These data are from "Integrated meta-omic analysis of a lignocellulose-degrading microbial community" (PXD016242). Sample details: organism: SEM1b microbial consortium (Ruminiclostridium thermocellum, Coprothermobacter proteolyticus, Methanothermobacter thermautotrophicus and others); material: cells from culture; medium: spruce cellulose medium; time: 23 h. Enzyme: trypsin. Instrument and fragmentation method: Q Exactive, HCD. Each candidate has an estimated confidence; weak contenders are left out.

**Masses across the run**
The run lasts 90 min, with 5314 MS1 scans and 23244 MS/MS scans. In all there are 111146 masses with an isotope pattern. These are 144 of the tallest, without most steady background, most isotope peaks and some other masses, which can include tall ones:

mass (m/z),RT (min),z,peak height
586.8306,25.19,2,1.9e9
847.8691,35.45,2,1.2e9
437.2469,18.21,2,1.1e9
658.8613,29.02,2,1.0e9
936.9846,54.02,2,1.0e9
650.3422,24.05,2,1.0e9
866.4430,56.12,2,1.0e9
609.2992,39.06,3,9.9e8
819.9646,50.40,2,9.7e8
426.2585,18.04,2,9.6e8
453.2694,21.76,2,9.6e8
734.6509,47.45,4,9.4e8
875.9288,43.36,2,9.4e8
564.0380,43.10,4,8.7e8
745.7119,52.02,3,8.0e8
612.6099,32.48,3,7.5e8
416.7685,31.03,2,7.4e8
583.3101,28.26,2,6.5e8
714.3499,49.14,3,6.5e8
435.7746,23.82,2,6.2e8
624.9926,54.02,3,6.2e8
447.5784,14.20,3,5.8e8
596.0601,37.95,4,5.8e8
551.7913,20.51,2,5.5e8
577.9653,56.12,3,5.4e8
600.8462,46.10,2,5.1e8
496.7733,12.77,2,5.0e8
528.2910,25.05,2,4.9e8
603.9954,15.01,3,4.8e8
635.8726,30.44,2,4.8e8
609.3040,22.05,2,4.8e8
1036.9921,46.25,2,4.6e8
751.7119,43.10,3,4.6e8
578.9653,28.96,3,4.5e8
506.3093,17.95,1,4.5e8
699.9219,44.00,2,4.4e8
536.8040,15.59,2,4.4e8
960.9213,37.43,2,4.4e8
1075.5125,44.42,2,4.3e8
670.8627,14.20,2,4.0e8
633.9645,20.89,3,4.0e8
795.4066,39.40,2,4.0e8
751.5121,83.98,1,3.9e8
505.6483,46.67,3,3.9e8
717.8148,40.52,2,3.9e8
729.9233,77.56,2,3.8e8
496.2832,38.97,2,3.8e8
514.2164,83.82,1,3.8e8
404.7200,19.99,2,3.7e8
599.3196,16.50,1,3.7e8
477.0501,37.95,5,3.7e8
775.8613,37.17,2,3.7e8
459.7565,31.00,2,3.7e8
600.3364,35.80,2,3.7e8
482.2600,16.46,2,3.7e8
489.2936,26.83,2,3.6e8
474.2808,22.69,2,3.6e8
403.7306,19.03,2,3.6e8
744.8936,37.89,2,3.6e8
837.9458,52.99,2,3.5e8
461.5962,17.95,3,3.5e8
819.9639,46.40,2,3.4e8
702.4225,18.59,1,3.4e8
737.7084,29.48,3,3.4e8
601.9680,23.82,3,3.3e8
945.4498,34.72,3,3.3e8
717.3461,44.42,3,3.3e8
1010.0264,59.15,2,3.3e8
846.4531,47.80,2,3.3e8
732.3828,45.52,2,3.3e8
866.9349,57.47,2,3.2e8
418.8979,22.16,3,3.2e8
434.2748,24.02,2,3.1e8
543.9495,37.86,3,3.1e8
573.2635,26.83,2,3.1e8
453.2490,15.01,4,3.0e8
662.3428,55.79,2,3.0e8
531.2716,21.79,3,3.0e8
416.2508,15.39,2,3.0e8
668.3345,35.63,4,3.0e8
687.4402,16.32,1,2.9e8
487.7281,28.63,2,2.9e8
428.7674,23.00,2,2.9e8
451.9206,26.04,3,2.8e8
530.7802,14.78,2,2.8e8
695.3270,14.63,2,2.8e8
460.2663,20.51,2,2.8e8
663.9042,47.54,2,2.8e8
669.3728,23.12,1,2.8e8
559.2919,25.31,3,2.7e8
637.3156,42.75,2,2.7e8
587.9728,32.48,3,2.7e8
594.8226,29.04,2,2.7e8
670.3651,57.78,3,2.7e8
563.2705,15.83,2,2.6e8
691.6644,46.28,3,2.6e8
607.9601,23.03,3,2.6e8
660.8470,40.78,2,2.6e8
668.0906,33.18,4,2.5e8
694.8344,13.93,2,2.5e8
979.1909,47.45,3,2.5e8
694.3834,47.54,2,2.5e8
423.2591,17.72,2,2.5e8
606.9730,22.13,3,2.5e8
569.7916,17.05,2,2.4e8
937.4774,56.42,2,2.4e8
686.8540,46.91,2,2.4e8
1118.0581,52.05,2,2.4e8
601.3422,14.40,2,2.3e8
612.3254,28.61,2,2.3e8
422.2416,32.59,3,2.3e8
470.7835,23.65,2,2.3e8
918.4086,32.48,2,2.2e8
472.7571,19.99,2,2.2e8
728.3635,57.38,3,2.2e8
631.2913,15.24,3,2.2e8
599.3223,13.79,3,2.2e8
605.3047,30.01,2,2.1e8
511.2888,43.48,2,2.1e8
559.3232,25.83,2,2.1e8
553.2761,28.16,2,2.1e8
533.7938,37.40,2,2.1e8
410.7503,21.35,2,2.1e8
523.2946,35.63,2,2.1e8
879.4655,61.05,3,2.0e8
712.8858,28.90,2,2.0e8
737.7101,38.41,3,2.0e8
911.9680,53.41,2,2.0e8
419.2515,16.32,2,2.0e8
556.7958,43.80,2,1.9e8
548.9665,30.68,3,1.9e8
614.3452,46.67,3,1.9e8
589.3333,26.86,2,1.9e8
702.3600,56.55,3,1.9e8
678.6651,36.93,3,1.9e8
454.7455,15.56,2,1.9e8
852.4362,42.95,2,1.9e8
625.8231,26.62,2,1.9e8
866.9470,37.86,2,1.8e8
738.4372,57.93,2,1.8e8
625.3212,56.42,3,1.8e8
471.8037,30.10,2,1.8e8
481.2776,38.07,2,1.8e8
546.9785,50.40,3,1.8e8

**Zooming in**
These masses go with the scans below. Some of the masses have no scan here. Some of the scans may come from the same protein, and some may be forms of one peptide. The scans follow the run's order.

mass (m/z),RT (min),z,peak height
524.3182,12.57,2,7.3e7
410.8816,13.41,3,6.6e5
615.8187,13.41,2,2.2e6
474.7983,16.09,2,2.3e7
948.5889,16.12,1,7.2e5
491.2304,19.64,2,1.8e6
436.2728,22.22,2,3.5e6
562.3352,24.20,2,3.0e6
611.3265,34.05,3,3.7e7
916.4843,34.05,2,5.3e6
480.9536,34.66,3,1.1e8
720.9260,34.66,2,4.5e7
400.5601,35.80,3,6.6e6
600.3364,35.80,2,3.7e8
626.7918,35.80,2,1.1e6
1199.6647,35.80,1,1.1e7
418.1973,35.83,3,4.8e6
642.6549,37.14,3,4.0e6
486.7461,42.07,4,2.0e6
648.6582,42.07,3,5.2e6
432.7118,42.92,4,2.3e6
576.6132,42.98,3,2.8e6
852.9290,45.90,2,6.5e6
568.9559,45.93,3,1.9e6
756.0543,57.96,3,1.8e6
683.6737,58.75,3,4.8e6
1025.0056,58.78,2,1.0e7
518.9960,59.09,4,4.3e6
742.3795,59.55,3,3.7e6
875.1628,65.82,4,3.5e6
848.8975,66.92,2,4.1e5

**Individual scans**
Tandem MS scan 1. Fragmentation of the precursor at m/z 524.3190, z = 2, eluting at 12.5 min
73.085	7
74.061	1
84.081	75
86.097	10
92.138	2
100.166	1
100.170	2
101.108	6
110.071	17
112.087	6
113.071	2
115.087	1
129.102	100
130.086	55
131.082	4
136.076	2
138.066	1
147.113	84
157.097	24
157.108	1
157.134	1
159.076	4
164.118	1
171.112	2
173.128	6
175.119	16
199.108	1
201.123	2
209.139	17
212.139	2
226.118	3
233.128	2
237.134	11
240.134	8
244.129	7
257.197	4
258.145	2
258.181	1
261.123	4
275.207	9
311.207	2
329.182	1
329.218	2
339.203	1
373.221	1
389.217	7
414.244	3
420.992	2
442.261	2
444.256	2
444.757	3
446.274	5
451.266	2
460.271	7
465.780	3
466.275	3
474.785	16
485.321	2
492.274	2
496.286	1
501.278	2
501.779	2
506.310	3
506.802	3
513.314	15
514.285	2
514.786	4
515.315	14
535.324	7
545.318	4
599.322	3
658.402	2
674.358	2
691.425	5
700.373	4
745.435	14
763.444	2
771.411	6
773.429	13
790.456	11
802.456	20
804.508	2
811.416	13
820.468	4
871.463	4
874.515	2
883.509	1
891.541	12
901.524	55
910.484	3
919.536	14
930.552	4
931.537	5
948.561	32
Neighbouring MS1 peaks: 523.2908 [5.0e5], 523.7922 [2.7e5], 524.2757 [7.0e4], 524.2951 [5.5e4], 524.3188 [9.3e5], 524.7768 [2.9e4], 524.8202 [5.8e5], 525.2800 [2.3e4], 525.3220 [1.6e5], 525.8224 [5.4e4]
Fragment ions: y1+ +K at 147.11, y2+ +K at 275.21, y4+ +PY at 535.32, y5+ +R at 691.43, y6+ +I at 804.51, y7+ +S at 891.54, y7++ at 446.27, y8+ +G at 948.56, y8++ at 474.79, b2+ +VG at 157.10, b3+ +S at 244.13, b5+ +IR at 513.31, b7+ +PY at 773.43, b8+ +K at 901.52, b8++ at 451.27, y1-NH3+ at 130.09, y2-H2O+ at 257.20, y2-NH3+ at 258.18, y7-NH3+ at 874.52, y8-H2O+ at 930.55, y8-NH3+ at 931.54, y8-H2O++ at 465.78, y8-NH3++ at 466.28, b3-H2O+ at 226.12, b4-H2O+ at 339.20, b5-NH3+ at 496.29, b8-H2O+ at 883.51, b8-H2O++ at 442.26, a2+ at 129.10, a5+ at 485.32, a7+ at 745.44, precursor-H2O++ at 515.32, int. SI-CO at 173.13, int. SI at 201.12, int. PY-CO at 233.13, int. GSI-H2O at 240.13, int. GSI at 258.15, int. PY at 261.12, int. PYK at 389.22, int. GSIR at 414.24, int. RPYK at 545.32, K-NH3 immonium at 84.08, L/I immonium at 86.10, K immonium at 101.11, R-NH3 immonium at 112.09, Y immonium at 136.08
Interpretation: VGSIRPYKK [0.99]
Protein: Elongation factor Tu (tuf, B5Y989, Coprothermobacter proteolyticus)

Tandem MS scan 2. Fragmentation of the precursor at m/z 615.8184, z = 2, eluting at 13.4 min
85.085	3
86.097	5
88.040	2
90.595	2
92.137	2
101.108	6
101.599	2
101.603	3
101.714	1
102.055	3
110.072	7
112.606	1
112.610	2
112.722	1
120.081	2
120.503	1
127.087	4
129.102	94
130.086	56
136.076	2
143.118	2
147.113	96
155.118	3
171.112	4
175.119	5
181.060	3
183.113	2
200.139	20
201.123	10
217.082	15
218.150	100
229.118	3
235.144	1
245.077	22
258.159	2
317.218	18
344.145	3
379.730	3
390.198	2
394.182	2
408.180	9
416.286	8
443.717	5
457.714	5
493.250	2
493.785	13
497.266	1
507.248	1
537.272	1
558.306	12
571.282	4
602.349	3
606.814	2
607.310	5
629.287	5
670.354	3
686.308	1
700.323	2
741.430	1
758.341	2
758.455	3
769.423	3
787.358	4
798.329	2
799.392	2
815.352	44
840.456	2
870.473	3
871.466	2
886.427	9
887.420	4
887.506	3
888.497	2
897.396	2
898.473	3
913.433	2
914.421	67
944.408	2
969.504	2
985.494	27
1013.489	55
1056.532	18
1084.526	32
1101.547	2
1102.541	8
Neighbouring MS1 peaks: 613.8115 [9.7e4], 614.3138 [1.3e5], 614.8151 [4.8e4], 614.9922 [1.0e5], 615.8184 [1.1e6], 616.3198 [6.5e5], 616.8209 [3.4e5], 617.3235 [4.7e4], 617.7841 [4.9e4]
Fragment ions: y1+ +K at 147.11, y2+ +A at 218.15, y3+ +V at 317.22, y4+ +V at 416.29, y6+ +GE at 602.35, y7+ +R at 758.46, y7++ at 379.73, y9++ +VE at 493.79, y10++ +E at 558.31, b2+ +DE at 245.08, b3+ +V at 344.15, b5+ +ER at 629.29, b6+ +G at 686.31, b7+ +E at 815.35, b7++ at 408.18, b8+ +V at 914.42, b8++ at 457.71, b9+ +V at 1013.49, b9++ at 507.25, b10+ +A at 1084.53, y1-H2O+ at 129.10, y1-NH3+ at 130.09, y2-H2O+ at 200.14, y2-NH3+ at 201.12, y7-NH3+ at 741.43, y8-NH3+ at 870.47, b7-NH3+ at 798.33, b8-NH3+ at 897.40, a1+ at 88.04, a2+ at 217.08, a7+ at 787.36, a8+ at 886.43, a9+ at 985.49, a10+ at 1056.53, precursor-H2O++ at 606.81, precursor-NH3++ at 607.31, int. VA-CO at 143.12, int. VA at 171.11, int. EV at 229.12, K immonium at 101.11, E immonium at 102.06
Interpretation: DEVERGEVVAK [0.99]
Protein: Elongation factor Tu (tuf, B5Y989, Coprothermobacter proteolyticus)

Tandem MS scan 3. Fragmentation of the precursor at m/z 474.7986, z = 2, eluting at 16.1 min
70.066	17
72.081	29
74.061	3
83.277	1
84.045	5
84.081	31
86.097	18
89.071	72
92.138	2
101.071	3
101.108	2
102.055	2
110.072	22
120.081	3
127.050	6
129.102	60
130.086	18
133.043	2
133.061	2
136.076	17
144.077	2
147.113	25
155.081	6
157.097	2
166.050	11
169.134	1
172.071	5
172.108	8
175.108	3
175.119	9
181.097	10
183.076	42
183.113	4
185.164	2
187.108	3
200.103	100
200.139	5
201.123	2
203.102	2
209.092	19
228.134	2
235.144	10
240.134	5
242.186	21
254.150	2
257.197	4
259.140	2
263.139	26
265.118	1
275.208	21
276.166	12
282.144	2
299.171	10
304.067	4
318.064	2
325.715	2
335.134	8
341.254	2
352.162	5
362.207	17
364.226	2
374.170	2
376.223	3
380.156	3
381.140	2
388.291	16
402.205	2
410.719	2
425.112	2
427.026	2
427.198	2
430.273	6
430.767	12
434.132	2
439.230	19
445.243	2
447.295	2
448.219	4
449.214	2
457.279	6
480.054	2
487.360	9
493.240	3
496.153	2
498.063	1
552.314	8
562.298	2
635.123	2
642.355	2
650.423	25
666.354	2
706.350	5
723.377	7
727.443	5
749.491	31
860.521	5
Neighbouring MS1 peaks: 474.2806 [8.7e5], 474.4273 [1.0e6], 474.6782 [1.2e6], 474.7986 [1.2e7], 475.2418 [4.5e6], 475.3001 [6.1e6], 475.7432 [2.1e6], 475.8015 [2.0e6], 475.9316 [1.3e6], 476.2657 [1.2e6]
Fragment ions: y1+ +K at 147.11, y2+ +K at 275.21, y3+ +L at 388.29, y4+ +V at 487.36, y5+ +Y at 650.42, y5++ at 325.72, y6+ +V at 749.49, b2+ +AQ at 200.10, b3+ +V at 299.17, y1-H2O+ at 129.10, y1-NH3+ at 130.09, y2-H2O+ at 257.20, y7-NH3+ at 860.52, y7-NH3++ at 430.77, b2-NH3+ at 183.08, b3-NH3+ at 282.14, a2+ at 172.11, int. QV-CO at 200.14, int. QV at 228.13, int. VY-CO at 235.14, int. LK at 242.19, int. VY at 263.14, int. VLK at 341.25, int. VYV at 362.21, int. YVL at 376.22, V immonium at 72.08, Q-NH3 immonium at 84.05, K-NH3 immonium at 84.08, L/I immonium at 86.10, Q immonium at 101.07, K immonium at 101.11, Y immonium at 136.08
Interpretation: AQVYVLKK [0.99]
Protein: Elongation factor Tu (tuf, B5Y989, Coprothermobacter proteolyticus)

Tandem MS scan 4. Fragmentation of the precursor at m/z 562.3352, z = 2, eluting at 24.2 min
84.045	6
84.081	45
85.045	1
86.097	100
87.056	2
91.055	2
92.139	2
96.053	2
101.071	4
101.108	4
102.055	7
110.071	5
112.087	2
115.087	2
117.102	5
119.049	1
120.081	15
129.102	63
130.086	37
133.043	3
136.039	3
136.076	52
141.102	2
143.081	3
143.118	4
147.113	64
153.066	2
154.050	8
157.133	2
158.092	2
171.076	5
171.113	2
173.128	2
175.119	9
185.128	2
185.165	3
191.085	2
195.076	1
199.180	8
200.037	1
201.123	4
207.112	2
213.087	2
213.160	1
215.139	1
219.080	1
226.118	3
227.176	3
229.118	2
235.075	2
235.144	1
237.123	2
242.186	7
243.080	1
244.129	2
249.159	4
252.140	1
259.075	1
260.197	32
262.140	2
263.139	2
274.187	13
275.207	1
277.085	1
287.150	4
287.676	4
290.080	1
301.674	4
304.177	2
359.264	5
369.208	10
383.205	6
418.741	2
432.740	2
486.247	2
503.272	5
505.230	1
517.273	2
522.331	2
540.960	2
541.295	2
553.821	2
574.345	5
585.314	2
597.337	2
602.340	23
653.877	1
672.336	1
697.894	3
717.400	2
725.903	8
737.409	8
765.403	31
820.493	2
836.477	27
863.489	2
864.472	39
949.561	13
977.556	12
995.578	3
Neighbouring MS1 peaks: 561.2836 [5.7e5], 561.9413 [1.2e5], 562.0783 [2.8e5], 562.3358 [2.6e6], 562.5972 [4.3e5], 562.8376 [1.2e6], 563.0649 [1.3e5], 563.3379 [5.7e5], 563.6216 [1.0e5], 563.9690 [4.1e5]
Fragment ions: y1+ +K at 147.11, y2+ +L at 260.20, y3+ +V at 359.26, y4+ +Y at 522.33, y7+ +AQV at 820.49, b2+ +FR at 304.18, b4+ +AQ at 503.27, b4++ at 252.14, b5+ +V at 602.34, b5++ at 301.67, b6+ +Y at 765.40, b6++ at 383.21, b7+ +V at 864.47, b7++ at 432.74, b8+ +L at 977.56, y1-H2O+ at 129.10, y1-NH3+ at 130.09, y2-H2O+ at 242.19, b2-NH3+ at 287.15, b4-NH3+ at 486.25, b5-NH3+ at 585.31, a5+ at 574.35, a6+ at 737.41, a7+ at 836.48, a8+ at 949.56, precursor-NH3++ at 553.82, int. VL-CO at 185.17, int. VL at 213.16, int. VY-CO at 235.14, int. VY at 263.14, Q-NH3 immonium at 84.05, K-NH3 immonium at 84.08, L/I immonium at 86.10, Q immonium at 101.07, K immonium at 101.11, R-NH3 immonium at 112.09, F immonium at 120.08, Y immonium at 136.08
Interpretation: FRAQVYVLK [0.99]
Protein: Elongation factor Tu (tuf, B5Y989, Coprothermobacter proteolyticus)

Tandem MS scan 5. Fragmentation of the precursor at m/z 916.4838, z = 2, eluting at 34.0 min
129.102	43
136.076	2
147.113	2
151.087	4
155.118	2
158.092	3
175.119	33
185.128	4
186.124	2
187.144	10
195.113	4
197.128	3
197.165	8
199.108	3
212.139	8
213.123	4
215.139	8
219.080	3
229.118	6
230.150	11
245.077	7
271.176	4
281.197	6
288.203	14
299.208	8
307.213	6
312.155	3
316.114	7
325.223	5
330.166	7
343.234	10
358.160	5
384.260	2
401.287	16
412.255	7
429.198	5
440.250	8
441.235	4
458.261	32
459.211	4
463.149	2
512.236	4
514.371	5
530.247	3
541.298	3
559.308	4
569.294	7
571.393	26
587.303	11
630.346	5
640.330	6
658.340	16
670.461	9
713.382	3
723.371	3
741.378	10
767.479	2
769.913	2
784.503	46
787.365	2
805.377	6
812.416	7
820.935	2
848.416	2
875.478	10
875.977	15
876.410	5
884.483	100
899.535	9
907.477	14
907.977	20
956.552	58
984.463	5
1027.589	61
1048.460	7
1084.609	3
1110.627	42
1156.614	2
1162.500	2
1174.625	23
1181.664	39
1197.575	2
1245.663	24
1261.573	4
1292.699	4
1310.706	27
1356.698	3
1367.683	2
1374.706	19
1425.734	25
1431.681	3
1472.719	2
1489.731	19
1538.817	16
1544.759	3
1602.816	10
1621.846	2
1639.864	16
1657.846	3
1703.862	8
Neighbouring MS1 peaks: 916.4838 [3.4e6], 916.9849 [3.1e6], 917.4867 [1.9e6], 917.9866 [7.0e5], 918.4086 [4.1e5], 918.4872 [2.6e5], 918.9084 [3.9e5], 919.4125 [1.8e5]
Fragment ions: y1+ +R at 175.12, y2+ +L at 288.20, y3+ +L at 401.29, y4+ +L at 514.37, y5+ +G at 571.39, y6+ +V at 670.46, y7+ +N at 784.50, y8+ +D at 899.54, y9+ +G at 956.55, y10+ +A at 1027.59, y11+ +M[+15.9949] at 1174.63, y12+ +A at 1245.66, y13+ +E at 1374.71, y14+ +D at 1489.73, y15+ +L at 1602.82, y16+ +T at 1703.86, b2+ +KT at 230.15, b3+ +L at 343.23, b4+ +D at 458.26, b5+ +E at 587.30, b6+ +A at 658.34, b7+ +M[+15.9949] at 805.38, b8+ +A at 876.41, b10+ +GD at 1048.46, b11+ +N at 1162.50, b12+ +V at 1261.57, b14+ +GL at 1431.68, b15+ +L at 1544.76, b16+ +L at 1657.85, y1-NH3+ at 158.09, y2-NH3+ at 271.18, y3-NH3+ at 384.26, y7-NH3+ at 767.48, y11-CH4SO+ at 1110.63, y11-H2O+ at 1156.61, y12-CH4SO+ at 1181.66, y13-CH4SO+ at 1310.71, y13-H2O+ at 1356.70, y14-CH4SO+ at 1425.73, y15-CH4SO+ at 1538.82, y16-CH4SO+ at 1639.86, b2-H2O+ at 212.14, b2-NH3+ at 213.12, b3-H2O+ at 325.22, b4-H2O+ at 440.25, b4-NH3+ at 441.24, b5-H2O+ at 569.29, b6-H2O+ at 640.33, b7-CH4SO+ at 741.38, b7-H2O+ at 787.37, b8-CH4SO+ at 812.42, b10-CH4SO+ at 984.46, b12-CH4SO+ at 1197.58, b14-CH4SO+ at 1367.68, a5+ at 559.31, a6+ at 630.35, a8+ at 848.42, precursor-CH4SO++ at 884.48, precursor-H2O++ at 907.48, precursor-NH3++ at 907.98, int. TL-CO at 187.14, int. TL-H2O at 197.13, int. TL at 215.14, int. AM[+15.9949] at 219.08, int. LD at 229.12, int. DE at 245.08, int. TLD-H2O at 312.16, int. DEA at 316.11, int. TLD at 330.17, int. LDE at 358.16, int. LDEA at 429.20, int. TLDE at 459.21, int. DEAM[+15.9949] at 463.15
Interpretation: KTLDEAM[+15.9949]AGDNVGLLLR [0.99]
Protein: Elongation factor Tu (tuf, B5Y989, Coprothermobacter proteolyticus)

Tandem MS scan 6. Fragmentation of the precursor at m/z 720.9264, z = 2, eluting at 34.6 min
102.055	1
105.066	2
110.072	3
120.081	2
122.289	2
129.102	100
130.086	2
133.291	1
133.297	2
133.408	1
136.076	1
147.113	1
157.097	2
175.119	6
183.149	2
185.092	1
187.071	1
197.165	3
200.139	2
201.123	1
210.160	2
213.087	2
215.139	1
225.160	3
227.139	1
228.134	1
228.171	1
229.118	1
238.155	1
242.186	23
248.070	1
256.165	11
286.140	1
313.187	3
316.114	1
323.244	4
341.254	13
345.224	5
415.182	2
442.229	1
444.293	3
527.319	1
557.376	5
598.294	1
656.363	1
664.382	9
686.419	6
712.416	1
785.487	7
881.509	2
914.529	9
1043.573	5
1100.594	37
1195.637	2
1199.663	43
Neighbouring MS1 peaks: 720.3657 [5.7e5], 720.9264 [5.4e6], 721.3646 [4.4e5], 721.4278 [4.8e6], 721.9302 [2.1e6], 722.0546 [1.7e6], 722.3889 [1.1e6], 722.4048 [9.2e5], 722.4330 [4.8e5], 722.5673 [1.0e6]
Fragment ions: y1+ +R at 175.12, y3+ +GL at 345.22, y4+ +V at 444.29, y5+ +I at 557.38, y6+ +E at 686.42, y7+ +V at 785.49, y8+ +E at 914.53, y9+ +E at 1043.57, y10+ +G at 1100.59, y11+ +V at 1199.66, y12++ +K at 664.38, b2+ +LK at 242.19, b3+ +V at 341.25, b5+ +GE at 527.32, b6+ +E at 656.36, b2-NH3+ at 225.16, b3-H2O+ at 323.24, precursor-NH3++ at 712.42, int. VG-CO at 129.10, int. VG at 157.10, int. GE at 187.07, int. EV-CO at 201.12, int. KV at 228.17, int. EV at 229.12, int. VGE at 286.14, int. GEE at 316.11, int. VGEE at 415.18, E immonium at 102.06
Interpretation: LKVGEEVEIVGLR [0.99]
Protein: Elongation factor Tu (tuf, B5Y989, Coprothermobacter proteolyticus)

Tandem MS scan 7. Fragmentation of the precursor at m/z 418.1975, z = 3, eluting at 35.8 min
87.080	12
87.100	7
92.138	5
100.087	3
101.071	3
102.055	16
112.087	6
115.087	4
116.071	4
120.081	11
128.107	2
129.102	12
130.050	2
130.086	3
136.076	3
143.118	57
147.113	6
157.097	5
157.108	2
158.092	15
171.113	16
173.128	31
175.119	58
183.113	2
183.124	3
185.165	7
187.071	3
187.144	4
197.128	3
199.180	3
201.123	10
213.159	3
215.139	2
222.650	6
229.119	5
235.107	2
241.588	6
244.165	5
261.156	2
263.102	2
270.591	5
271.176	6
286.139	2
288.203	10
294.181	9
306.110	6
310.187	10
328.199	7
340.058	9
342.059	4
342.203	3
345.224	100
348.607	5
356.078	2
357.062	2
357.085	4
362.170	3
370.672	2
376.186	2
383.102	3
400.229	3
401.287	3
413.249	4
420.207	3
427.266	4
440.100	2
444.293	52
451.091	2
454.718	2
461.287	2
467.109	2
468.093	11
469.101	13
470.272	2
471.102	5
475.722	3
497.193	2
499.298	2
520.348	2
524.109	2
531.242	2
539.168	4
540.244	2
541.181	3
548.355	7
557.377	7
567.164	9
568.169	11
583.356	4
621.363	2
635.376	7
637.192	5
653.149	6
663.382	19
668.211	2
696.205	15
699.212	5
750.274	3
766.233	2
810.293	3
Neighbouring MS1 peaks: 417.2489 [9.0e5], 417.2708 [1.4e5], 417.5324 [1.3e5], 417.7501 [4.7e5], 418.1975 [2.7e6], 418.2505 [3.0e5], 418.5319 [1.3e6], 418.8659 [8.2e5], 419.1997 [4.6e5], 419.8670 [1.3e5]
Relative to scan 6, this peptide measures about 188.27 Da lighter. Recurring here: that scan's y1+, y3+, y4+ and y5+. Shifted by that mass: that scan's b6+ to 468.09 (b4+ here).
Fragment ions: y1+ +R at 175.12, y2+ +L at 288.20, y3+ +G at 345.22, y4+ +V at 444.29, y4++ at 222.65, y5+ +I at 557.38, b2+ +VG at 157.10, b3+ +E at 286.14, b4+ +E[+52.9115] at 468.09, b5+ +V at 567.16, b6+ +E at 696.21, y1-H2O+ at 157.11, y1-NH3+ at 158.09, y2-NH3+ at 271.18, y3-NH3+ at 328.20, y4-NH3+ at 427.27, a2+ at 129.10, a4+ at 440.10, a5+ at 539.17, a6+ at 668.21, int. GL-CO at 143.12, int. GL at 171.11, int. IV-CO at 185.17, int. GE at 187.07, int. VE-CO at 201.12, int. IV at 213.16, int. VE at 229.12, int. VEI at 342.20, E immonium at 102.06, R-NH3 immonium at 112.09
Interpretation: VGEEVEIVGLR, carrying an iron(III) ion in place of three protons (+52.911 Da) at an undetermined site [0.90]
Protein: Elongation factor Tu (tuf, B5Y989, Coprothermobacter proteolyticus)

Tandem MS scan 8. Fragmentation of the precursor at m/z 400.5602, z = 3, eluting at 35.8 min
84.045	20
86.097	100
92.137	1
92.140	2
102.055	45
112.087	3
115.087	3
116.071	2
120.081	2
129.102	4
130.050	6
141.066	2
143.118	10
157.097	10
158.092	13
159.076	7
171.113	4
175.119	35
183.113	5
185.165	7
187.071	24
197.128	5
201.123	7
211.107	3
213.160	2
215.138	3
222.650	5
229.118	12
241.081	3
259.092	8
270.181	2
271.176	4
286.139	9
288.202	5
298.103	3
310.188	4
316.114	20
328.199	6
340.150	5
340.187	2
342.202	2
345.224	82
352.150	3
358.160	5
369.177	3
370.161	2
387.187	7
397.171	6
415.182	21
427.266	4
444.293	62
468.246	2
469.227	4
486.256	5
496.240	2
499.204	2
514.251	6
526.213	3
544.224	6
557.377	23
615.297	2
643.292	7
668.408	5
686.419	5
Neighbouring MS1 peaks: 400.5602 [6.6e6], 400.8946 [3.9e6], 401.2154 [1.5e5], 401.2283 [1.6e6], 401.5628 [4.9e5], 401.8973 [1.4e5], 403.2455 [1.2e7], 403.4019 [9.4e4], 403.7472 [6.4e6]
Against scan 7, this peptide measures about 52.91 Da lighter. Shared peaks include that scan's b2+, b3+, y1+, y2+, y3+, y4+, y4++ and y5+. Shifted by that mass: scan 7's b4+ to 415.18, b5+ to 514.25, b6+ to 643.29.
Fragment ions: y1+ +R at 175.12, y2+ +L at 288.20, y3+ +G at 345.22, y4+ +V at 444.29, y4++ at 222.65, y5+ +I at 557.38, y6+ +E at 686.42, b2+ +VG at 157.10, b3+ +E at 286.14, b4+ +E at 415.18, b5+ +V at 514.25, b6+ +E at 643.29, y1-NH3+ at 158.09, y2-NH3+ at 271.18, y3-NH3+ at 328.20, y4-NH3+ at 427.27, y6-H2O+ at 668.41, b4-H2O+ at 397.17, b5-H2O+ at 496.24, a2+ at 129.10, a4+ at 387.19, a5+ at 486.26, a6+ at 615.30, int. GL-CO at 143.12, int. GE-CO at 159.08, int. GL at 171.11, int. IV-CO at 185.17, int. GE at 187.07, int. EV-CO at 201.12, int. EV-H2O at 211.11, int. IV at 213.16, int. EV at 229.12, int. EE-H2O at 241.08, int. EE at 259.09, int. IVG at 270.18, int. GEE-H2O at 298.10, int. GEE at 316.11, int. EEV-H2O at 340.15, int. VEI at 342.20, int. EEV at 358.16, E-H2O immonium at 84.05, L/I immonium at 86.10, E immonium at 102.06, R-NH3 immonium at 112.09
Interpretation: VGEEVEIVGLR [0.99]
Protein: Elongation factor Tu (tuf, B5Y989, Coprothermobacter proteolyticus)

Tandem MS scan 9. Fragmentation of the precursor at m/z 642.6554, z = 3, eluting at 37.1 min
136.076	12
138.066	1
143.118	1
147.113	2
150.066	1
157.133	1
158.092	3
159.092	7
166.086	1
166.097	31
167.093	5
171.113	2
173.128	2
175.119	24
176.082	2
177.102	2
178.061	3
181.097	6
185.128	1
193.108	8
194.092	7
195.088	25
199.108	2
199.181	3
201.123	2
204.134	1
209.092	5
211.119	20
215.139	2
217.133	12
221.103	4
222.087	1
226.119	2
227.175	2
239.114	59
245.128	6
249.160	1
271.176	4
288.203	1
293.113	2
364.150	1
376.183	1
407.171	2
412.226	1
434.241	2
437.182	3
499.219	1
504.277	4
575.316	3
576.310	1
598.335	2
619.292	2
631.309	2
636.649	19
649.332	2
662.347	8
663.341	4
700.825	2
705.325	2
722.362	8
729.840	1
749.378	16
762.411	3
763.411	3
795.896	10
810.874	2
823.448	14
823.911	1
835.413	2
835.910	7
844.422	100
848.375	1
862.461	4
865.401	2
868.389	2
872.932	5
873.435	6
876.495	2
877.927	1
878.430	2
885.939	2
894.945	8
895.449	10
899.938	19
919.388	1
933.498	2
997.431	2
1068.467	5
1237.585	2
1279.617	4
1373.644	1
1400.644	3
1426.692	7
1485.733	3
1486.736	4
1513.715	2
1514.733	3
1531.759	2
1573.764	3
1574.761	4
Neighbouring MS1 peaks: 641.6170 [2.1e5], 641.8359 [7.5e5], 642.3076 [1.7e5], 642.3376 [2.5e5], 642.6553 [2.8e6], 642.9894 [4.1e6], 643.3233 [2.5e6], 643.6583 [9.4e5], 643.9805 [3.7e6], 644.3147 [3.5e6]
Fragment ions: y1+ +R at 175.12, y2+ +I at 288.20, y4+ +FY at 598.34, y6+ +PQ at 823.45, y6++ at 412.23, y11++ at 722.36, y12++ +F at 795.90, y13++ +P at 844.42, y14++ +T at 894.95, b2+ +HT at 239.11, y1-NH3+ at 158.09, y2-NH3+ at 271.18, y3-NH3+ at 434.24, y10-NH3+ at 1279.62, y11-NH3+ at 1426.69, y12-NH3+ at 1573.76, y13-NH3++ at 835.91, y14-H2O++ at 885.94, b2-H2O+ at 221.10, b12-NH3++ at 729.84, b13-H2O++ at 810.87, a2+ at 211.12, precursor-H2O+++ at 636.65, int. TP-CO at 171.11, int. TP-H2O at 181.10, int. TP at 199.11, int. PF-CO at 217.13, int. PQ at 226.12, int. PF at 245.13, int. PQFYI at 649.33, Y immonium at 136.08, y14++ isotope at 895.45, y12-NH3+ isotope at 1574.76
Interpretation: HTPFFN[-17.0265]GYRPQFYIR [0.70]
Protein: Elongation factor Tu (tuf, B5Y989, Coprothermobacter proteolyticus), if the peptide is right

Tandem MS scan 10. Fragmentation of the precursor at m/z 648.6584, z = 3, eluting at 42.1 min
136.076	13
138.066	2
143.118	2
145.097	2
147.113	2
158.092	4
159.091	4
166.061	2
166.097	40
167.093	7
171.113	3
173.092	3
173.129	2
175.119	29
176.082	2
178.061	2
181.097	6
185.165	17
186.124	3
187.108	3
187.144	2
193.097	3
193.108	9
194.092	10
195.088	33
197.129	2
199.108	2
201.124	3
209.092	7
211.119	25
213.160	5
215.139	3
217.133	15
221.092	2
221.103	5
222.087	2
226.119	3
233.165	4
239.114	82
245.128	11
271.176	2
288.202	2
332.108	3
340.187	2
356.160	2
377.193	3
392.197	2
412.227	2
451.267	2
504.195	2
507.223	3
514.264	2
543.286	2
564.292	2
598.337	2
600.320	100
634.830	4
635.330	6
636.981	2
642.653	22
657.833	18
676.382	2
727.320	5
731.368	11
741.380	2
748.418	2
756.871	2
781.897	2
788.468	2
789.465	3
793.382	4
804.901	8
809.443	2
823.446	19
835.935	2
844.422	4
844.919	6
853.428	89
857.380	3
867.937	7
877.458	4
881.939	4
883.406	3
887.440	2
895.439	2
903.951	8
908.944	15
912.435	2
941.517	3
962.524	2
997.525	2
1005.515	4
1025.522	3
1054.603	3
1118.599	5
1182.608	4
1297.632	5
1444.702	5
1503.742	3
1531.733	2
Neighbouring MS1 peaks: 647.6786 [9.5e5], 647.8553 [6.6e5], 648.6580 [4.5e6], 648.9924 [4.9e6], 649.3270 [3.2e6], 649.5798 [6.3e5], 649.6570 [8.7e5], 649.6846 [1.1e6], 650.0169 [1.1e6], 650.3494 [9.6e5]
Fragment ions: y1+ +R at 175.12, y2+ +I at 288.20, y3+ +Y at 451.27, y4+ +F at 598.34, y6+ +PQ at 823.45, y6++ at 412.23, y9++ +GYR at 600.32, y10++ +N[+0.9840] at 657.83, y11++ +F at 731.37, y12++ +F at 804.90, y13++ +P at 853.43, y14++ +T at 903.95, b2+ +HT at 239.11, y1-NH3+ at 158.09, y2-NH3+ at 271.18, y7-NH3+ at 962.52, y9-NH3+ at 1182.61, y10-NH3+ at 1297.63, y11-NH3+ at 1444.70, y13-NH3++ at 844.92, y14-NH3++ at 895.44, b2-H2O+ at 221.10, b6-H2O+ at 727.32, a2+ at 211.12, precursor-H2O+++ at 642.65, int. TP-CO at 171.11, int. TP-H2O at 181.10, int. GY-CO at 193.10, int. TP at 199.11, int. PF-CO at 217.13, int. GY at 221.09, int. PQ at 226.12, int. PF at 245.13, int. GYR at 377.19, int. PFF at 392.20, int. PFFN[+0.9840] at 507.22, Y immonium at 136.08
Interpretation: HTPFFN[+0.9840]GYRPQFYIR [0.99]
Protein: Elongation factor Tu (tuf, B5Y989, Coprothermobacter proteolyticus)

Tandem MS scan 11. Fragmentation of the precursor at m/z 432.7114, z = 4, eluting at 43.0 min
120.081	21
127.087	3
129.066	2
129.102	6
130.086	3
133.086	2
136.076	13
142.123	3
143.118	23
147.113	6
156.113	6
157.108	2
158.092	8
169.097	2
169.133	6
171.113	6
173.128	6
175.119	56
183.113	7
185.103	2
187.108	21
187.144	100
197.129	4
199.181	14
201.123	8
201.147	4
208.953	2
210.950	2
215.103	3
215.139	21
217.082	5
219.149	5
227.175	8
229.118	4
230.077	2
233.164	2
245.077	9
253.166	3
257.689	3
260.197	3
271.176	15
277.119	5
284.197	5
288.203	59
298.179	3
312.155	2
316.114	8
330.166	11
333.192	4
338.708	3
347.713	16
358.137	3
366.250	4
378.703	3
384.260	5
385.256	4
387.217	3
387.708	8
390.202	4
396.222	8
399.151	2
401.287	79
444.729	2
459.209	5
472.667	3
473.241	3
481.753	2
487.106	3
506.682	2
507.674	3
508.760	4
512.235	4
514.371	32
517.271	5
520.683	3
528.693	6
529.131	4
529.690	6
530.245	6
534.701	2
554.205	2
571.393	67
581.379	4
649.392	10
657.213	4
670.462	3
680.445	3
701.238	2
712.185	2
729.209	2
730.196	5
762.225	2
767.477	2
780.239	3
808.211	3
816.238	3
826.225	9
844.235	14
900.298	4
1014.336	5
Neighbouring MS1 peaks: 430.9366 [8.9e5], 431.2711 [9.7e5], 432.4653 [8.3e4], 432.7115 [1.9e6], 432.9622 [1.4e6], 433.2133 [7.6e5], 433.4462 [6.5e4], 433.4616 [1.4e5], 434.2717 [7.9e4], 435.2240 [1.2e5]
Relative to scan 5, the neutral mass is about 104.14 Da lighter. Shared peaks include scan 5's y1+, y2+, y3+, y4+, y5+ and y6+. Shifted by that mass: scan 5's b6+ to 554.21 (b5+ here), b7+ to 701.24 (b6+ here).
Fragment ions: y1+ +R at 175.12, y2+ +L at 288.20, y3+ +L at 401.29, y3++ at 201.15, y4+ +L at 514.37, y4++ at 257.69, y5+ +G at 571.39, y6+ +V at 670.46, b2+ +TL at 215.14, b3+ +D at 330.17, b5+ +E[+23.9581]A at 554.21, b6+ +M[+15.9949] at 701.24, y1-H2O+ at 157.11, y1-NH3+ at 158.09, y2-NH3+ at 271.18, y3-NH3+ at 384.26, y7-NH3+ at 767.48, b2-H2O+ at 197.13, b3-H2O+ at 312.16, a2+ at 187.14, int. AG at 129.07, int. GL-CO at 143.12, int. GL at 171.11, int. LL-CO at 199.18, int. LD-CO at 201.12, int. LL at 227.18, int. LD at 229.12, int. DN at 230.08, int. GLL at 284.20, int. AGDN at 358.14, int. DE[+23.9581]AM[+15.9949] at 487.11
Interpretation: TLDEAM[+15.9949]AGDNVGLLLR, carrying an aluminium ion in place of three protons (+23.958 Da) at an undetermined site [0.90]
Protein: Elongation factor Tu (tuf, B5Y989, Coprothermobacter proteolyticus)

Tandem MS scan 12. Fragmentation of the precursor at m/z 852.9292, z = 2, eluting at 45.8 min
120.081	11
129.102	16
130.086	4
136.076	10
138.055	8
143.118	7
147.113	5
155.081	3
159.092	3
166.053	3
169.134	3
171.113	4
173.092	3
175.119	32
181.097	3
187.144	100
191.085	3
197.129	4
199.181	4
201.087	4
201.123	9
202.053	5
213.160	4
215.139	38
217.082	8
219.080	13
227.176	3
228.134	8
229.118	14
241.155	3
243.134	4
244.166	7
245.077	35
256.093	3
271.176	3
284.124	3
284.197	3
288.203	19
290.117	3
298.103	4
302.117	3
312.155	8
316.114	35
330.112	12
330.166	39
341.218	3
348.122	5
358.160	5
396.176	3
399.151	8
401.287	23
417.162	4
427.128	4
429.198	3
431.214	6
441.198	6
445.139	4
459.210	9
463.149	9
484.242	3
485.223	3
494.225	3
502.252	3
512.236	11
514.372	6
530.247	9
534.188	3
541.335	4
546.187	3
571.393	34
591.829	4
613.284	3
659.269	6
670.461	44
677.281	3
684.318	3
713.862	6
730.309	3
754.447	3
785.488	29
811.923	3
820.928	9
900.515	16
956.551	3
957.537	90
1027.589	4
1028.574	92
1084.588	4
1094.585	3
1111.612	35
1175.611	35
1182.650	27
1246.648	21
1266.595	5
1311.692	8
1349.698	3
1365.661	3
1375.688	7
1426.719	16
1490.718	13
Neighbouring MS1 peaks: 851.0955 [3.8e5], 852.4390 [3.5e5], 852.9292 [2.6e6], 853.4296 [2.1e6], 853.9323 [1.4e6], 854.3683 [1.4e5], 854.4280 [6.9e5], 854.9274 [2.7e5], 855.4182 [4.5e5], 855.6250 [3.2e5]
Against scan 11, the neutral mass is about 22.97 Da lighter. Recurring here: scan 11's b2+, b3+, y1+, y2+, y3+, y4+, y5+ and y6+.
Fragment ions: y1+ +R at 175.12, y2+ +L at 288.20, y3+ +L at 401.29, y4+ +L at 514.37, y5+ +G at 571.39, y6+ +V at 670.46, y7+ +N[+0.9840] at 785.49, y8+ +D at 900.52, y9+ +G at 957.54, y10+ +A at 1028.57, y11+ +M[+15.9949] at 1175.61, y12+ +A at 1246.65, y13+ +E at 1375.69, y14+ +D at 1490.72, b2+ +TL at 215.14, b3+ +D at 330.17, b4+ +E at 459.21, b5+ +A at 530.25, b6+ +M[+15.9949] at 677.28, y2-NH3+ at 271.18, y11-CH4SO+ at 1111.61, y12-CH4SO+ at 1182.65, y13-CH4SO+ at 1311.69, y14-CH4SO+ at 1426.72, b2-H2O+ at 197.13, b3-H2O+ at 312.16, b4-H2O+ at 441.20, b5-H2O+ at 512.24, b6-CH4SO+ at 613.28, b6-H2O+ at 659.27, b7-CH4SO+ at 684.32, b7-H2O+ at 730.31, a2+ at 187.14, a4+ at 431.21, a5+ at 502.25, precursor-CH4SO++ at 820.93, int. GL-CO at 143.12, int. GL at 171.11, int. EA-CO at 173.09, int. AM[+15.9949]-CO at 191.09, int. LL-CO at 199.18, int. EA at 201.09, int. LD-CO at 201.12, int. DE-CO at 217.08, int. AM[+15.9949] at 219.08, int. LL at 227.18, int. LD at 229.12, int. DE at 245.08, int. GLL at 284.20, int. AM[+15.9949]A at 290.12, int. DEA-H2O at 298.10, int. DEA at 316.11, int. EAM[+15.9949]-H2O at 330.11, int. EAM[+15.9949] at 348.12, int. LDE at 358.16, int. LDEA at 429.20, int. DEAM[+15.9949] at 463.15
Interpretation: TLDEAM[+15.9949]AGDN[+0.9840]VGLLLR [0.99]
Protein: Elongation factor Tu (tuf, B5Y989, Coprothermobacter proteolyticus)

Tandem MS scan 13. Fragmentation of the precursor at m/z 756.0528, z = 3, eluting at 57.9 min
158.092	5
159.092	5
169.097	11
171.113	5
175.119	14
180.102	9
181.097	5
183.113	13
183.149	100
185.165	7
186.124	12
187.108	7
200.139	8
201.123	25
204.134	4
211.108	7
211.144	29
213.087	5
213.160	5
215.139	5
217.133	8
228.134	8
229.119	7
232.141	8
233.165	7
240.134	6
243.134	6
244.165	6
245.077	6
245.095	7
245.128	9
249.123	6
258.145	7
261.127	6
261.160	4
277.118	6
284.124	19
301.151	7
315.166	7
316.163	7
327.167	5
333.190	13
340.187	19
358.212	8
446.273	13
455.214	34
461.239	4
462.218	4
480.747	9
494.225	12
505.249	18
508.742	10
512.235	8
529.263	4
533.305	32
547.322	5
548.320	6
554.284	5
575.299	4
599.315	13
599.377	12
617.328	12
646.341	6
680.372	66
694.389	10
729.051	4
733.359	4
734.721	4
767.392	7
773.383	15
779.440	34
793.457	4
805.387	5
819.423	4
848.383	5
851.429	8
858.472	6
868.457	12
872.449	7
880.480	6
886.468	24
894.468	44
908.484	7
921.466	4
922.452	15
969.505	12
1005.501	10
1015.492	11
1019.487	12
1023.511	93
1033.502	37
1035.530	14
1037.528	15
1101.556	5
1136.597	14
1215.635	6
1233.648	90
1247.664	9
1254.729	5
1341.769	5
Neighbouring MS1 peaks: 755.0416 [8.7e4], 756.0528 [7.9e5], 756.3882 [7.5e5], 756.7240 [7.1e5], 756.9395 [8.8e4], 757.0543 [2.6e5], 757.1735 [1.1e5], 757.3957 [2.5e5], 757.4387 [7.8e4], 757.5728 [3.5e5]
Fragment ions: y1+ +R at 175.12, y2+ +G at 232.14, y3+ +T at 333.19, y4+ +I at 446.27, y5+ +S at 533.31, y6+ +F at 680.37, y7+ +V at 779.44, y8+ +D at 894.47, y9+ +E at 1023.51, y10+ +I at 1136.60, y11+ +P at 1233.65, y11++ at 617.33, b2+ +EV at 229.12, b4+ +DK[+57.0215] at 529.26, b6+ +PF at 773.38, b7+ +L at 886.47, b8+ +M[+15.9949] at 1033.50, y1-NH3+ at 158.09, y3-NH3+ at 316.16, y9-H2O+ at 1005.50, y11-H2O+ at 1215.64, b2-H2O+ at 211.11, b4-NH3+ at 512.24, b7-H2O+ at 868.46, b8-CH4SO+ at 969.51, b8-H2O+ at 1015.49, b8-NH3++ at 508.74, a2+ at 201.12, a7+ at 858.47, precursor-CH4SO+++ at 734.72, int. PI-CO at 183.15, int. PI at 211.14, int. IT at 215.14, int. PF-CO at 217.13, int. FL-CO at 233.17, int. IE at 243.13, int. ED at 245.08, int. M[+15.9949]P at 245.10, int. PF at 245.13, int. LM[+15.9949] at 261.13, int. FL at 261.16, int. DK[+57.0215] at 301.15, int. PIE at 340.19, int. PFL at 358.21, int. PIED at 455.21, int. PFLM[+15.9949] at 505.25, int. PIEDV at 554.28
Interpretation: EVDK[+57.0215]PFLM[+15.9949]PIEDVFSITGR [0.65]; or EVD[+57.0215]KPFLM[+15.9949]PIEDVFSITGR [0.10]
Protein: Elongation factor Tu (tuf, B5Y989, Coprothermobacter proteolyticus), if the peptide is right

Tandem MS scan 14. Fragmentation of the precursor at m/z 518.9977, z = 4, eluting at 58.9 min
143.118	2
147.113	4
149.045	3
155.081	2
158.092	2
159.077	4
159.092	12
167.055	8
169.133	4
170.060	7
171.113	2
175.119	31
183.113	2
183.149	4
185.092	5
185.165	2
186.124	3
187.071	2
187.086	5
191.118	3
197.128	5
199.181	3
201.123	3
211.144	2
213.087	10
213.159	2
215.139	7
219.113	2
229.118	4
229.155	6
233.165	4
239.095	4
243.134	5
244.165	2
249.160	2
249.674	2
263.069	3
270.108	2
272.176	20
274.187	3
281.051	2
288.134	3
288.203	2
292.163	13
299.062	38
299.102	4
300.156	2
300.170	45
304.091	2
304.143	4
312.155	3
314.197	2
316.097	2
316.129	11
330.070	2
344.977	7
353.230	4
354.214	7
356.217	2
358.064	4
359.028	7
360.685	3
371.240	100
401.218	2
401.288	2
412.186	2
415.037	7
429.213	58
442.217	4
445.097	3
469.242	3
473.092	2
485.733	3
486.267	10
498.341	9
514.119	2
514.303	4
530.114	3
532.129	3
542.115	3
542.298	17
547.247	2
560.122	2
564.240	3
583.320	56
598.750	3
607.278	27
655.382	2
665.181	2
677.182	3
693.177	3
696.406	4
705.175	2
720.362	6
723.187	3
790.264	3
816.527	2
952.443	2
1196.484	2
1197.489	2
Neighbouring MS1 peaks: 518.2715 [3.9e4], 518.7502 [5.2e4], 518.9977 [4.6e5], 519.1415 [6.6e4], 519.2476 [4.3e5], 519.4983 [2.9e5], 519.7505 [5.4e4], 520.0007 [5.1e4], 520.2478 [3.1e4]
Fragment ions: -
Interpretation: unidentified

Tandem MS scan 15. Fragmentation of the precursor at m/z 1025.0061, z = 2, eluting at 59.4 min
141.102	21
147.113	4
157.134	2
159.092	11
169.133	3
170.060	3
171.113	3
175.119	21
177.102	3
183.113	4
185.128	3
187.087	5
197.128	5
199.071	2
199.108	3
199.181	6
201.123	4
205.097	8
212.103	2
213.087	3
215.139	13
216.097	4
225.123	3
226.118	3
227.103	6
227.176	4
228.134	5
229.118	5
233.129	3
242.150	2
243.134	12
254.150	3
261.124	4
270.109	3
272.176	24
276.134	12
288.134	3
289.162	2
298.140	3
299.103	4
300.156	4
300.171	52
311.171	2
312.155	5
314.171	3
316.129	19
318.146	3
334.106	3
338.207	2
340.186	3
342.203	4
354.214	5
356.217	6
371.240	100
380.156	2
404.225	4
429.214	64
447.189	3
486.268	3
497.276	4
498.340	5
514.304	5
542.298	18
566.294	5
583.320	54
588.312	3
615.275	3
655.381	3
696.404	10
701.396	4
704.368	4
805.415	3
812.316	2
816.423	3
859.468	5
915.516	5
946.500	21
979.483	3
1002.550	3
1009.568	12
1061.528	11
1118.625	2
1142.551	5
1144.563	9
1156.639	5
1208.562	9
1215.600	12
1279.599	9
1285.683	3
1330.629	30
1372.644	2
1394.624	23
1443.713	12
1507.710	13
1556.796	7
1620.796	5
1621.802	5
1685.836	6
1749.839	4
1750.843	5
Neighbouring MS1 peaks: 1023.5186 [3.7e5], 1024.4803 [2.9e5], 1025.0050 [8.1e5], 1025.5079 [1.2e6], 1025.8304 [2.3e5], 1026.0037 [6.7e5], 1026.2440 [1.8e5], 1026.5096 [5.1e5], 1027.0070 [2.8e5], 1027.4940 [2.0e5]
Fragment ions: y1+ +R at 175.12, y3+ +PV at 371.24, y4+ +D at 486.27, y5+ +P at 583.32, y6+ +I at 696.40, y7+ +Y at 859.47, y8+ +S at 946.50, y9+ +D at 1061.53, y10+ +M[+15.9949] at 1208.56, y11+ +A at 1279.60, y12+ +D at 1394.62, y13+ +I at 1507.71, y14+ +L at 1620.80, y15+ +E at 1749.84, b2+ +IW at 300.17, b3+ +E at 429.21, b4+ +L at 542.30, b5+ +I at 655.38, y3-NH3+ at 354.21, y5-NH3+ at 566.29, y10-CH4SO+ at 1144.56, y11-CH4SO+ at 1215.60, y12-CH4SO+ at 1330.63, y13-CH4SO+ at 1443.71, y14-CH4SO+ at 1556.80, y15-CH4SO+ at 1685.84, a2+ at 272.18, a4+ at 514.30, int. PV-CO at 169.13, int. PV at 197.13, int. LI-CO at 199.18, int. ID-CO at 201.12, int. PD at 213.09, int. EL-CO at 215.14, int. EL-H2O at 225.12, int. LI at 227.18, int. ID at 229.12, int. EL at 243.13, int. WE-CO at 288.13, int. IDA at 300.16, int. DPV at 312.16, int. WE at 316.13, int. DAM[+15.9949] at 334.11, int. ELI-H2O at 338.21, int. LID at 342.20, int. ELI at 356.22, int. IDAM[+15.9949] at 447.19, W immonium at 159.09, y14+ isotope at 1621.80, y15+ isotope at 1750.84
Interpretation: IWELIDAM[+15.9949]DSYIPDPVR [0.99]
Protein: Elongation factor Tu (tuf, B5Y989, Coprothermobacter proteolyticus)

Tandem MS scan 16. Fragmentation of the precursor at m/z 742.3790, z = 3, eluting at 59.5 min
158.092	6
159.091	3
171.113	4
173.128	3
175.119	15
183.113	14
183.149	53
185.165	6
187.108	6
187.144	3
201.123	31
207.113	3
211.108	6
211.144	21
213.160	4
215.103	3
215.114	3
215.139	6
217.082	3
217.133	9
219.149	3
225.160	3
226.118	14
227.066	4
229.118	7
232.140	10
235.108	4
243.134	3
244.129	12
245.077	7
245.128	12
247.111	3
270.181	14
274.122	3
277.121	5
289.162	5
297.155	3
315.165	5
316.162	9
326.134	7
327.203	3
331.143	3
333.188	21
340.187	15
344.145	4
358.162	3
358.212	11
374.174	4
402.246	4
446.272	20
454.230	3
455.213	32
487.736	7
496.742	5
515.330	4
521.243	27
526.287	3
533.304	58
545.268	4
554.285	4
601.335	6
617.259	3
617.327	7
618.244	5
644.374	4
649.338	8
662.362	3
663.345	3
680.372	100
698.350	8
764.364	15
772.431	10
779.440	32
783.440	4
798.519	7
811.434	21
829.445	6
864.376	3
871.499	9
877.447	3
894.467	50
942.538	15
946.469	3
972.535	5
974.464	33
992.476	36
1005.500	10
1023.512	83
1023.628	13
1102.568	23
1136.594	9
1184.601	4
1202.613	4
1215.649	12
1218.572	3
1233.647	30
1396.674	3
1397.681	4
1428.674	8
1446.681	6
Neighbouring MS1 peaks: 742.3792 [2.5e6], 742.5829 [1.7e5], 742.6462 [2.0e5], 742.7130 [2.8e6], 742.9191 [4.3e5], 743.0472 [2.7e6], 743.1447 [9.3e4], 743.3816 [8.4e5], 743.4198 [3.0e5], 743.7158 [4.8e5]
Fragment ions: y1+ +R at 175.12, y2+ +G at 232.14, y3+ +T at 333.19, y4+ +I at 446.27, y5+ +S at 533.30, y6+ +F at 680.37, y7+ +V at 779.44, y8+ +D at 894.47, y9+ +E at 1023.51, y10+ +I at 1136.59, y11+ +P at 1233.65, y11++ at 617.33, y12+ +M[+31.9898] at 1396.67, y15++ +PFL at 877.45, b2+ +EV at 229.12, b3+ +D at 344.15, b7+ at 829.45, b8+ +M[+31.9898] at 992.48, b8++ at 496.74, b9++ +P at 545.27, b10+ +I at 1202.61, b12+ +ED at 1446.68, y1-NH3+ at 158.09, y2-NH3+ at 215.11, y3-NH3+ at 316.16, y6-H2O+ at 662.36, y6-NH3+ at 663.35, y9-H2O+ at 1005.50, b2-H2O+ at 211.11, b3-H2O+ at 326.13, b4-H2O+ at 454.23, b4-NH3+ at 455.21, b6-H2O+ at 698.35, b7-H2O+ at 811.43, b8-H2O+ at 974.46, b8-H2O++ at 487.74, b10-H2O+ at 1184.60, b12-H2O+ at 1428.67, a2+ at 201.12, int. PI-CO at 183.15, int. VD-CO at 187.11, int. IT-CO at 187.14, int. FS-CO at 207.11, int. PI at 211.14, int. VD at 215.10, int. IT at 215.14, int. ED-CO at 217.08, int. PF-CO at 217.13, int. ED-H2O at 227.07, int. FS at 235.11, int. IE at 243.13, int. DK at 244.13, int. ED at 245.08, int. PF at 245.13, int. LM[+31.9898] at 277.12, int. PIE at 340.19, int. IED at 358.16, int. PFL at 358.21, int. LM[+31.9898]P at 374.17, int. PFLM[+31.9898] at 521.24, int. PIEDV at 554.29, y12+ isotope at 1397.68
Interpretation: EVDKPFLM[+31.9898]PIEDVFSITGR [0.90]
Protein: Elongation factor Tu (tuf, B5Y989, Coprothermobacter proteolyticus)

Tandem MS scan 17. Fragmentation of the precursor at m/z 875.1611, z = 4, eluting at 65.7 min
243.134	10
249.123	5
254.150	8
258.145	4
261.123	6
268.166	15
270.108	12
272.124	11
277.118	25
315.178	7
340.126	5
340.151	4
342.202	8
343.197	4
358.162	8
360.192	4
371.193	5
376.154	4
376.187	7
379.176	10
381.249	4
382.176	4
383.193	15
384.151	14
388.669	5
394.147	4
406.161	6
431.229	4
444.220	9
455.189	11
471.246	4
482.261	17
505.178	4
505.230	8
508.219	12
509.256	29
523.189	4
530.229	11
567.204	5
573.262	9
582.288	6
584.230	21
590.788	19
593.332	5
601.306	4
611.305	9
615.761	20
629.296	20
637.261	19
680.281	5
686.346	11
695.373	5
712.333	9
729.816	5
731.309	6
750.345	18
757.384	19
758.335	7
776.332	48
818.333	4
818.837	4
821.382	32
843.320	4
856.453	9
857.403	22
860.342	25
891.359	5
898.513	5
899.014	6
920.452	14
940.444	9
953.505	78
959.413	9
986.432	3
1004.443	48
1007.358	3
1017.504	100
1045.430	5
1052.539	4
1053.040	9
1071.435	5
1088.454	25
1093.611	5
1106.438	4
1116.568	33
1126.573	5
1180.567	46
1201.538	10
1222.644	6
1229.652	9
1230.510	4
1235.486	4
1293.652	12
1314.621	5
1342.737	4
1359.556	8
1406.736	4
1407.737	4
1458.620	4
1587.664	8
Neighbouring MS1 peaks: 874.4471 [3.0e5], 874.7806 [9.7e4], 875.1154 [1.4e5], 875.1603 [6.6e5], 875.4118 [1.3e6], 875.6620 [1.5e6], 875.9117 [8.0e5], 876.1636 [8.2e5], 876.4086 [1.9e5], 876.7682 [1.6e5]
Fragment ions: y3+ +GM[+15.9949]R at 379.18, y4+ +E at 508.22, y5+ +E at 637.26, y6+ +L at 750.35, y7+ +A at 821.38, y8+ +V at 920.45, y9+ +P at 1017.50, y9++ at 509.26, y10+ +Y at 1180.57, y10++ at 590.79, y11+ +I at 1293.65, y12+ +L at 1406.74, b4+ at 383.19, b5+ +V at 482.26, b6+ +E at 611.31, b9+ +MVM[+31.9898] at 1004.44, b14+ at 1458.62, b15+ +E at 1587.66, y3-CH4SO+ at 315.18, y4-CH4SO+ at 444.22, y5-CH4SO+ at 573.26, y6-CH4SO+ at 686.35, y7-CH4SO+ at 757.38, y8-CH4SO+ at 856.45, y9-CH4SO+ at 953.51, y10-CH4SO+ at 1116.57, y11-CH4SO+ at 1229.65, y12-CH4SO+ at 1342.74, b9-H2O+ at 986.43, int. PGV at 254.15, int. PVA at 268.17, int. DPG at 270.11, int. EVE-H2O at 340.15, int. VEL at 342.20, int. EVE at 358.16, int. YPV at 360.19, int. FEV at 376.19, int. PVAL at 381.25, int. PGDN at 384.15, int. MVM[+31.9898] at 394.15, int. EFE at 406.16, int. YPVA at 431.23, int. PGDNA at 455.19, int. EVEL at 471.25, int. EFEV at 505.23, int. EMVM[+31.9898] at 523.19, int. PGDNAE at 584.23, y12+ isotope at 1407.74
Interpretation: LDPGVEMVM[+31.9898]PGDNAEFEVELIYPVALEEGM[+15.9949]R [0.60]; or LDPGVEM[+31.9898]VMPGDNAEFEVELIYPVALEEGM[+15.9949]R [0.30]
Protein: Elongation factor Tu (tuf, B5Y989, Coprothermobacter proteolyticus)

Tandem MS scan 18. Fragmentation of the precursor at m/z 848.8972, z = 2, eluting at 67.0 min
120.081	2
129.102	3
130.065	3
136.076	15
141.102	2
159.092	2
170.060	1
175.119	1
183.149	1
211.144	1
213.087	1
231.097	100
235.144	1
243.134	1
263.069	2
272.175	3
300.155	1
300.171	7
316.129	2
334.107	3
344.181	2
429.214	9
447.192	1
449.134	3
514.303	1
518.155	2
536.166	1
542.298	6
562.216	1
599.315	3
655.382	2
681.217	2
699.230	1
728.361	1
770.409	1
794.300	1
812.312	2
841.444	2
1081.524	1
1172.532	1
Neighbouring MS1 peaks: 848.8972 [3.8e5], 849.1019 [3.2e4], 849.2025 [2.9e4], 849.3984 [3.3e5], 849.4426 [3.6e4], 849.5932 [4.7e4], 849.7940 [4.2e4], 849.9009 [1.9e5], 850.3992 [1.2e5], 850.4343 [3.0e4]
Against scan 15, the neutral mass is about 352.22 Da lighter. The peaks in common include that scan's b2+, b3+, b4+ and b5+. Shifted by that mass: scan 15's y5+ to 231.10 (y2+ here), y6+ to 344.18 (y3+ here).
Fragment ions: y2+ +PD at 231.10, y3+ +I at 344.18, b2+ +IW at 300.17, b3+ +E at 429.21, b4+ +L at 542.30, b5+ +I at 655.38, b6+ +D at 770.41, b7+ +A at 841.44, y2-H2O+ at 213.09, b10-H2O+ at 1172.53, a2+ at 272.18, a4+ at 514.30, int. IP-CO at 183.15, int. IP at 211.14, int. EL at 243.13, int. M[+15.9949]D at 263.07, int. IDA at 300.16, int. WE at 316.13, int. DAM[+15.9949] at 334.11, int. IDAM[+15.9949] at 447.19, int. DAM[+15.9949]D at 449.13, Y immonium at 136.08, W immonium at 159.09
Interpretation: IWELIDAM[+15.9949]DSYIPD [0.99]
Protein: Elongation factor Tu (tuf, B5Y989, Coprothermobacter proteolyticus)

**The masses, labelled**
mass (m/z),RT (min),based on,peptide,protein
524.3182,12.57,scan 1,VGSIRPYKK,tuf
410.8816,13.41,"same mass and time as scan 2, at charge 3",DEVERGEVVAK,tuf
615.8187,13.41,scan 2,DEVERGEVVAK,tuf
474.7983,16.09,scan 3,AQVYVLKK,tuf
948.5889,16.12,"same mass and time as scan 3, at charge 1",AQVYVLKK,tuf
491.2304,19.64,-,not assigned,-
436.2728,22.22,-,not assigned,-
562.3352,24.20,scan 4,FRAQVYVLK,tuf
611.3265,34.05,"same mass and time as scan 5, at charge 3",KTLDEAM[+15.9949]AGDNVGLLLR,tuf
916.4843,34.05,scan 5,KTLDEAM[+15.9949]AGDNVGLLLR,tuf
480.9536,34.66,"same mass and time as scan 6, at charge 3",LKVGEEVEIVGLR,tuf
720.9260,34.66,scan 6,LKVGEEVEIVGLR,tuf
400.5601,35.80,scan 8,VGEEVEIVGLR,tuf
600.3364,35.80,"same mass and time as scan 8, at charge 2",VGEEVEIVGLR,tuf
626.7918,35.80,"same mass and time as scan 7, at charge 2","VGEEVEIVGLR and an iron(III) ion in place of three protons (+52.911 Da), position not fixed by the fragments",tuf
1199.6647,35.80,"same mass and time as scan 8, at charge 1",VGEEVEIVGLR,tuf
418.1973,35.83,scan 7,VGEEVEIVGLR with an iron(III) ion in place of three protons (+52.911 Da) (unlocalised),tuf
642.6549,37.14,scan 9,HTPFFN[-17.0265]GYRPQFYIR (uncertain),"tuf, if the peptide is right"
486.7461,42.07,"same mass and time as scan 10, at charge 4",HTPFFN[+0.9840]GYRPQFYIR,tuf
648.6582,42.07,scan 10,HTPFFN[+0.9840]GYRPQFYIR,tuf
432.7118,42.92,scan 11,"TLDEAM[+15.9949]AGDNVGLLLR, carrying an aluminium ion in place of three protons (+23.958 Da) at an undetermined site",tuf
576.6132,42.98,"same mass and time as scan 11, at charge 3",TLDEAM[+15.9949]AGDNVGLLLR with an aluminium ion in place of three protons (+23.958 Da) (unlocalised),tuf
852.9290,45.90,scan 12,TLDEAM[+15.9949]AGDN[+0.9840]VGLLLR,tuf
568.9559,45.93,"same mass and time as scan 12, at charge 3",TLDEAM[+15.9949]AGDN[+0.9840]VGLLLR,tuf
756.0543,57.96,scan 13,EVDK[+57.0215]PFLM[+15.9949]PIEDVFSITGR (uncertain),"tuf, if the peptide is right"
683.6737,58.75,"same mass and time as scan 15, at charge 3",IWELIDAM[+15.9949]DSYIPDPVR,tuf
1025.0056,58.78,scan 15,IWELIDAM[+15.9949]DSYIPDPVR,tuf
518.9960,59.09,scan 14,not assigned,-
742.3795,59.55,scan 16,EVDKPFLM[+31.9898]PIEDVFSITGR,tuf
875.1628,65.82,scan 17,LDPGVEMVM[+31.9898]PGDNAEFEVELIYPVALEEGM[+15.9949]R (site uncertain),tuf
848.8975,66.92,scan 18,IWELIDAM[+15.9949]DSYIPD,tuf

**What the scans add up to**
- Scans 1, 2, 3, 4, 5, 6, 7, 8, 10, 11, 12, 15, 16, 17 and 18: 13 peptides of Elongation factor Tu (tuf, B5Y989, Coprothermobacter proteolyticus). These scans cover residues 199-234, 247-259, 275-291, 296-325, 331-345 and 355-385 of its 405 residues. Scans 9 and 13 may belong here too.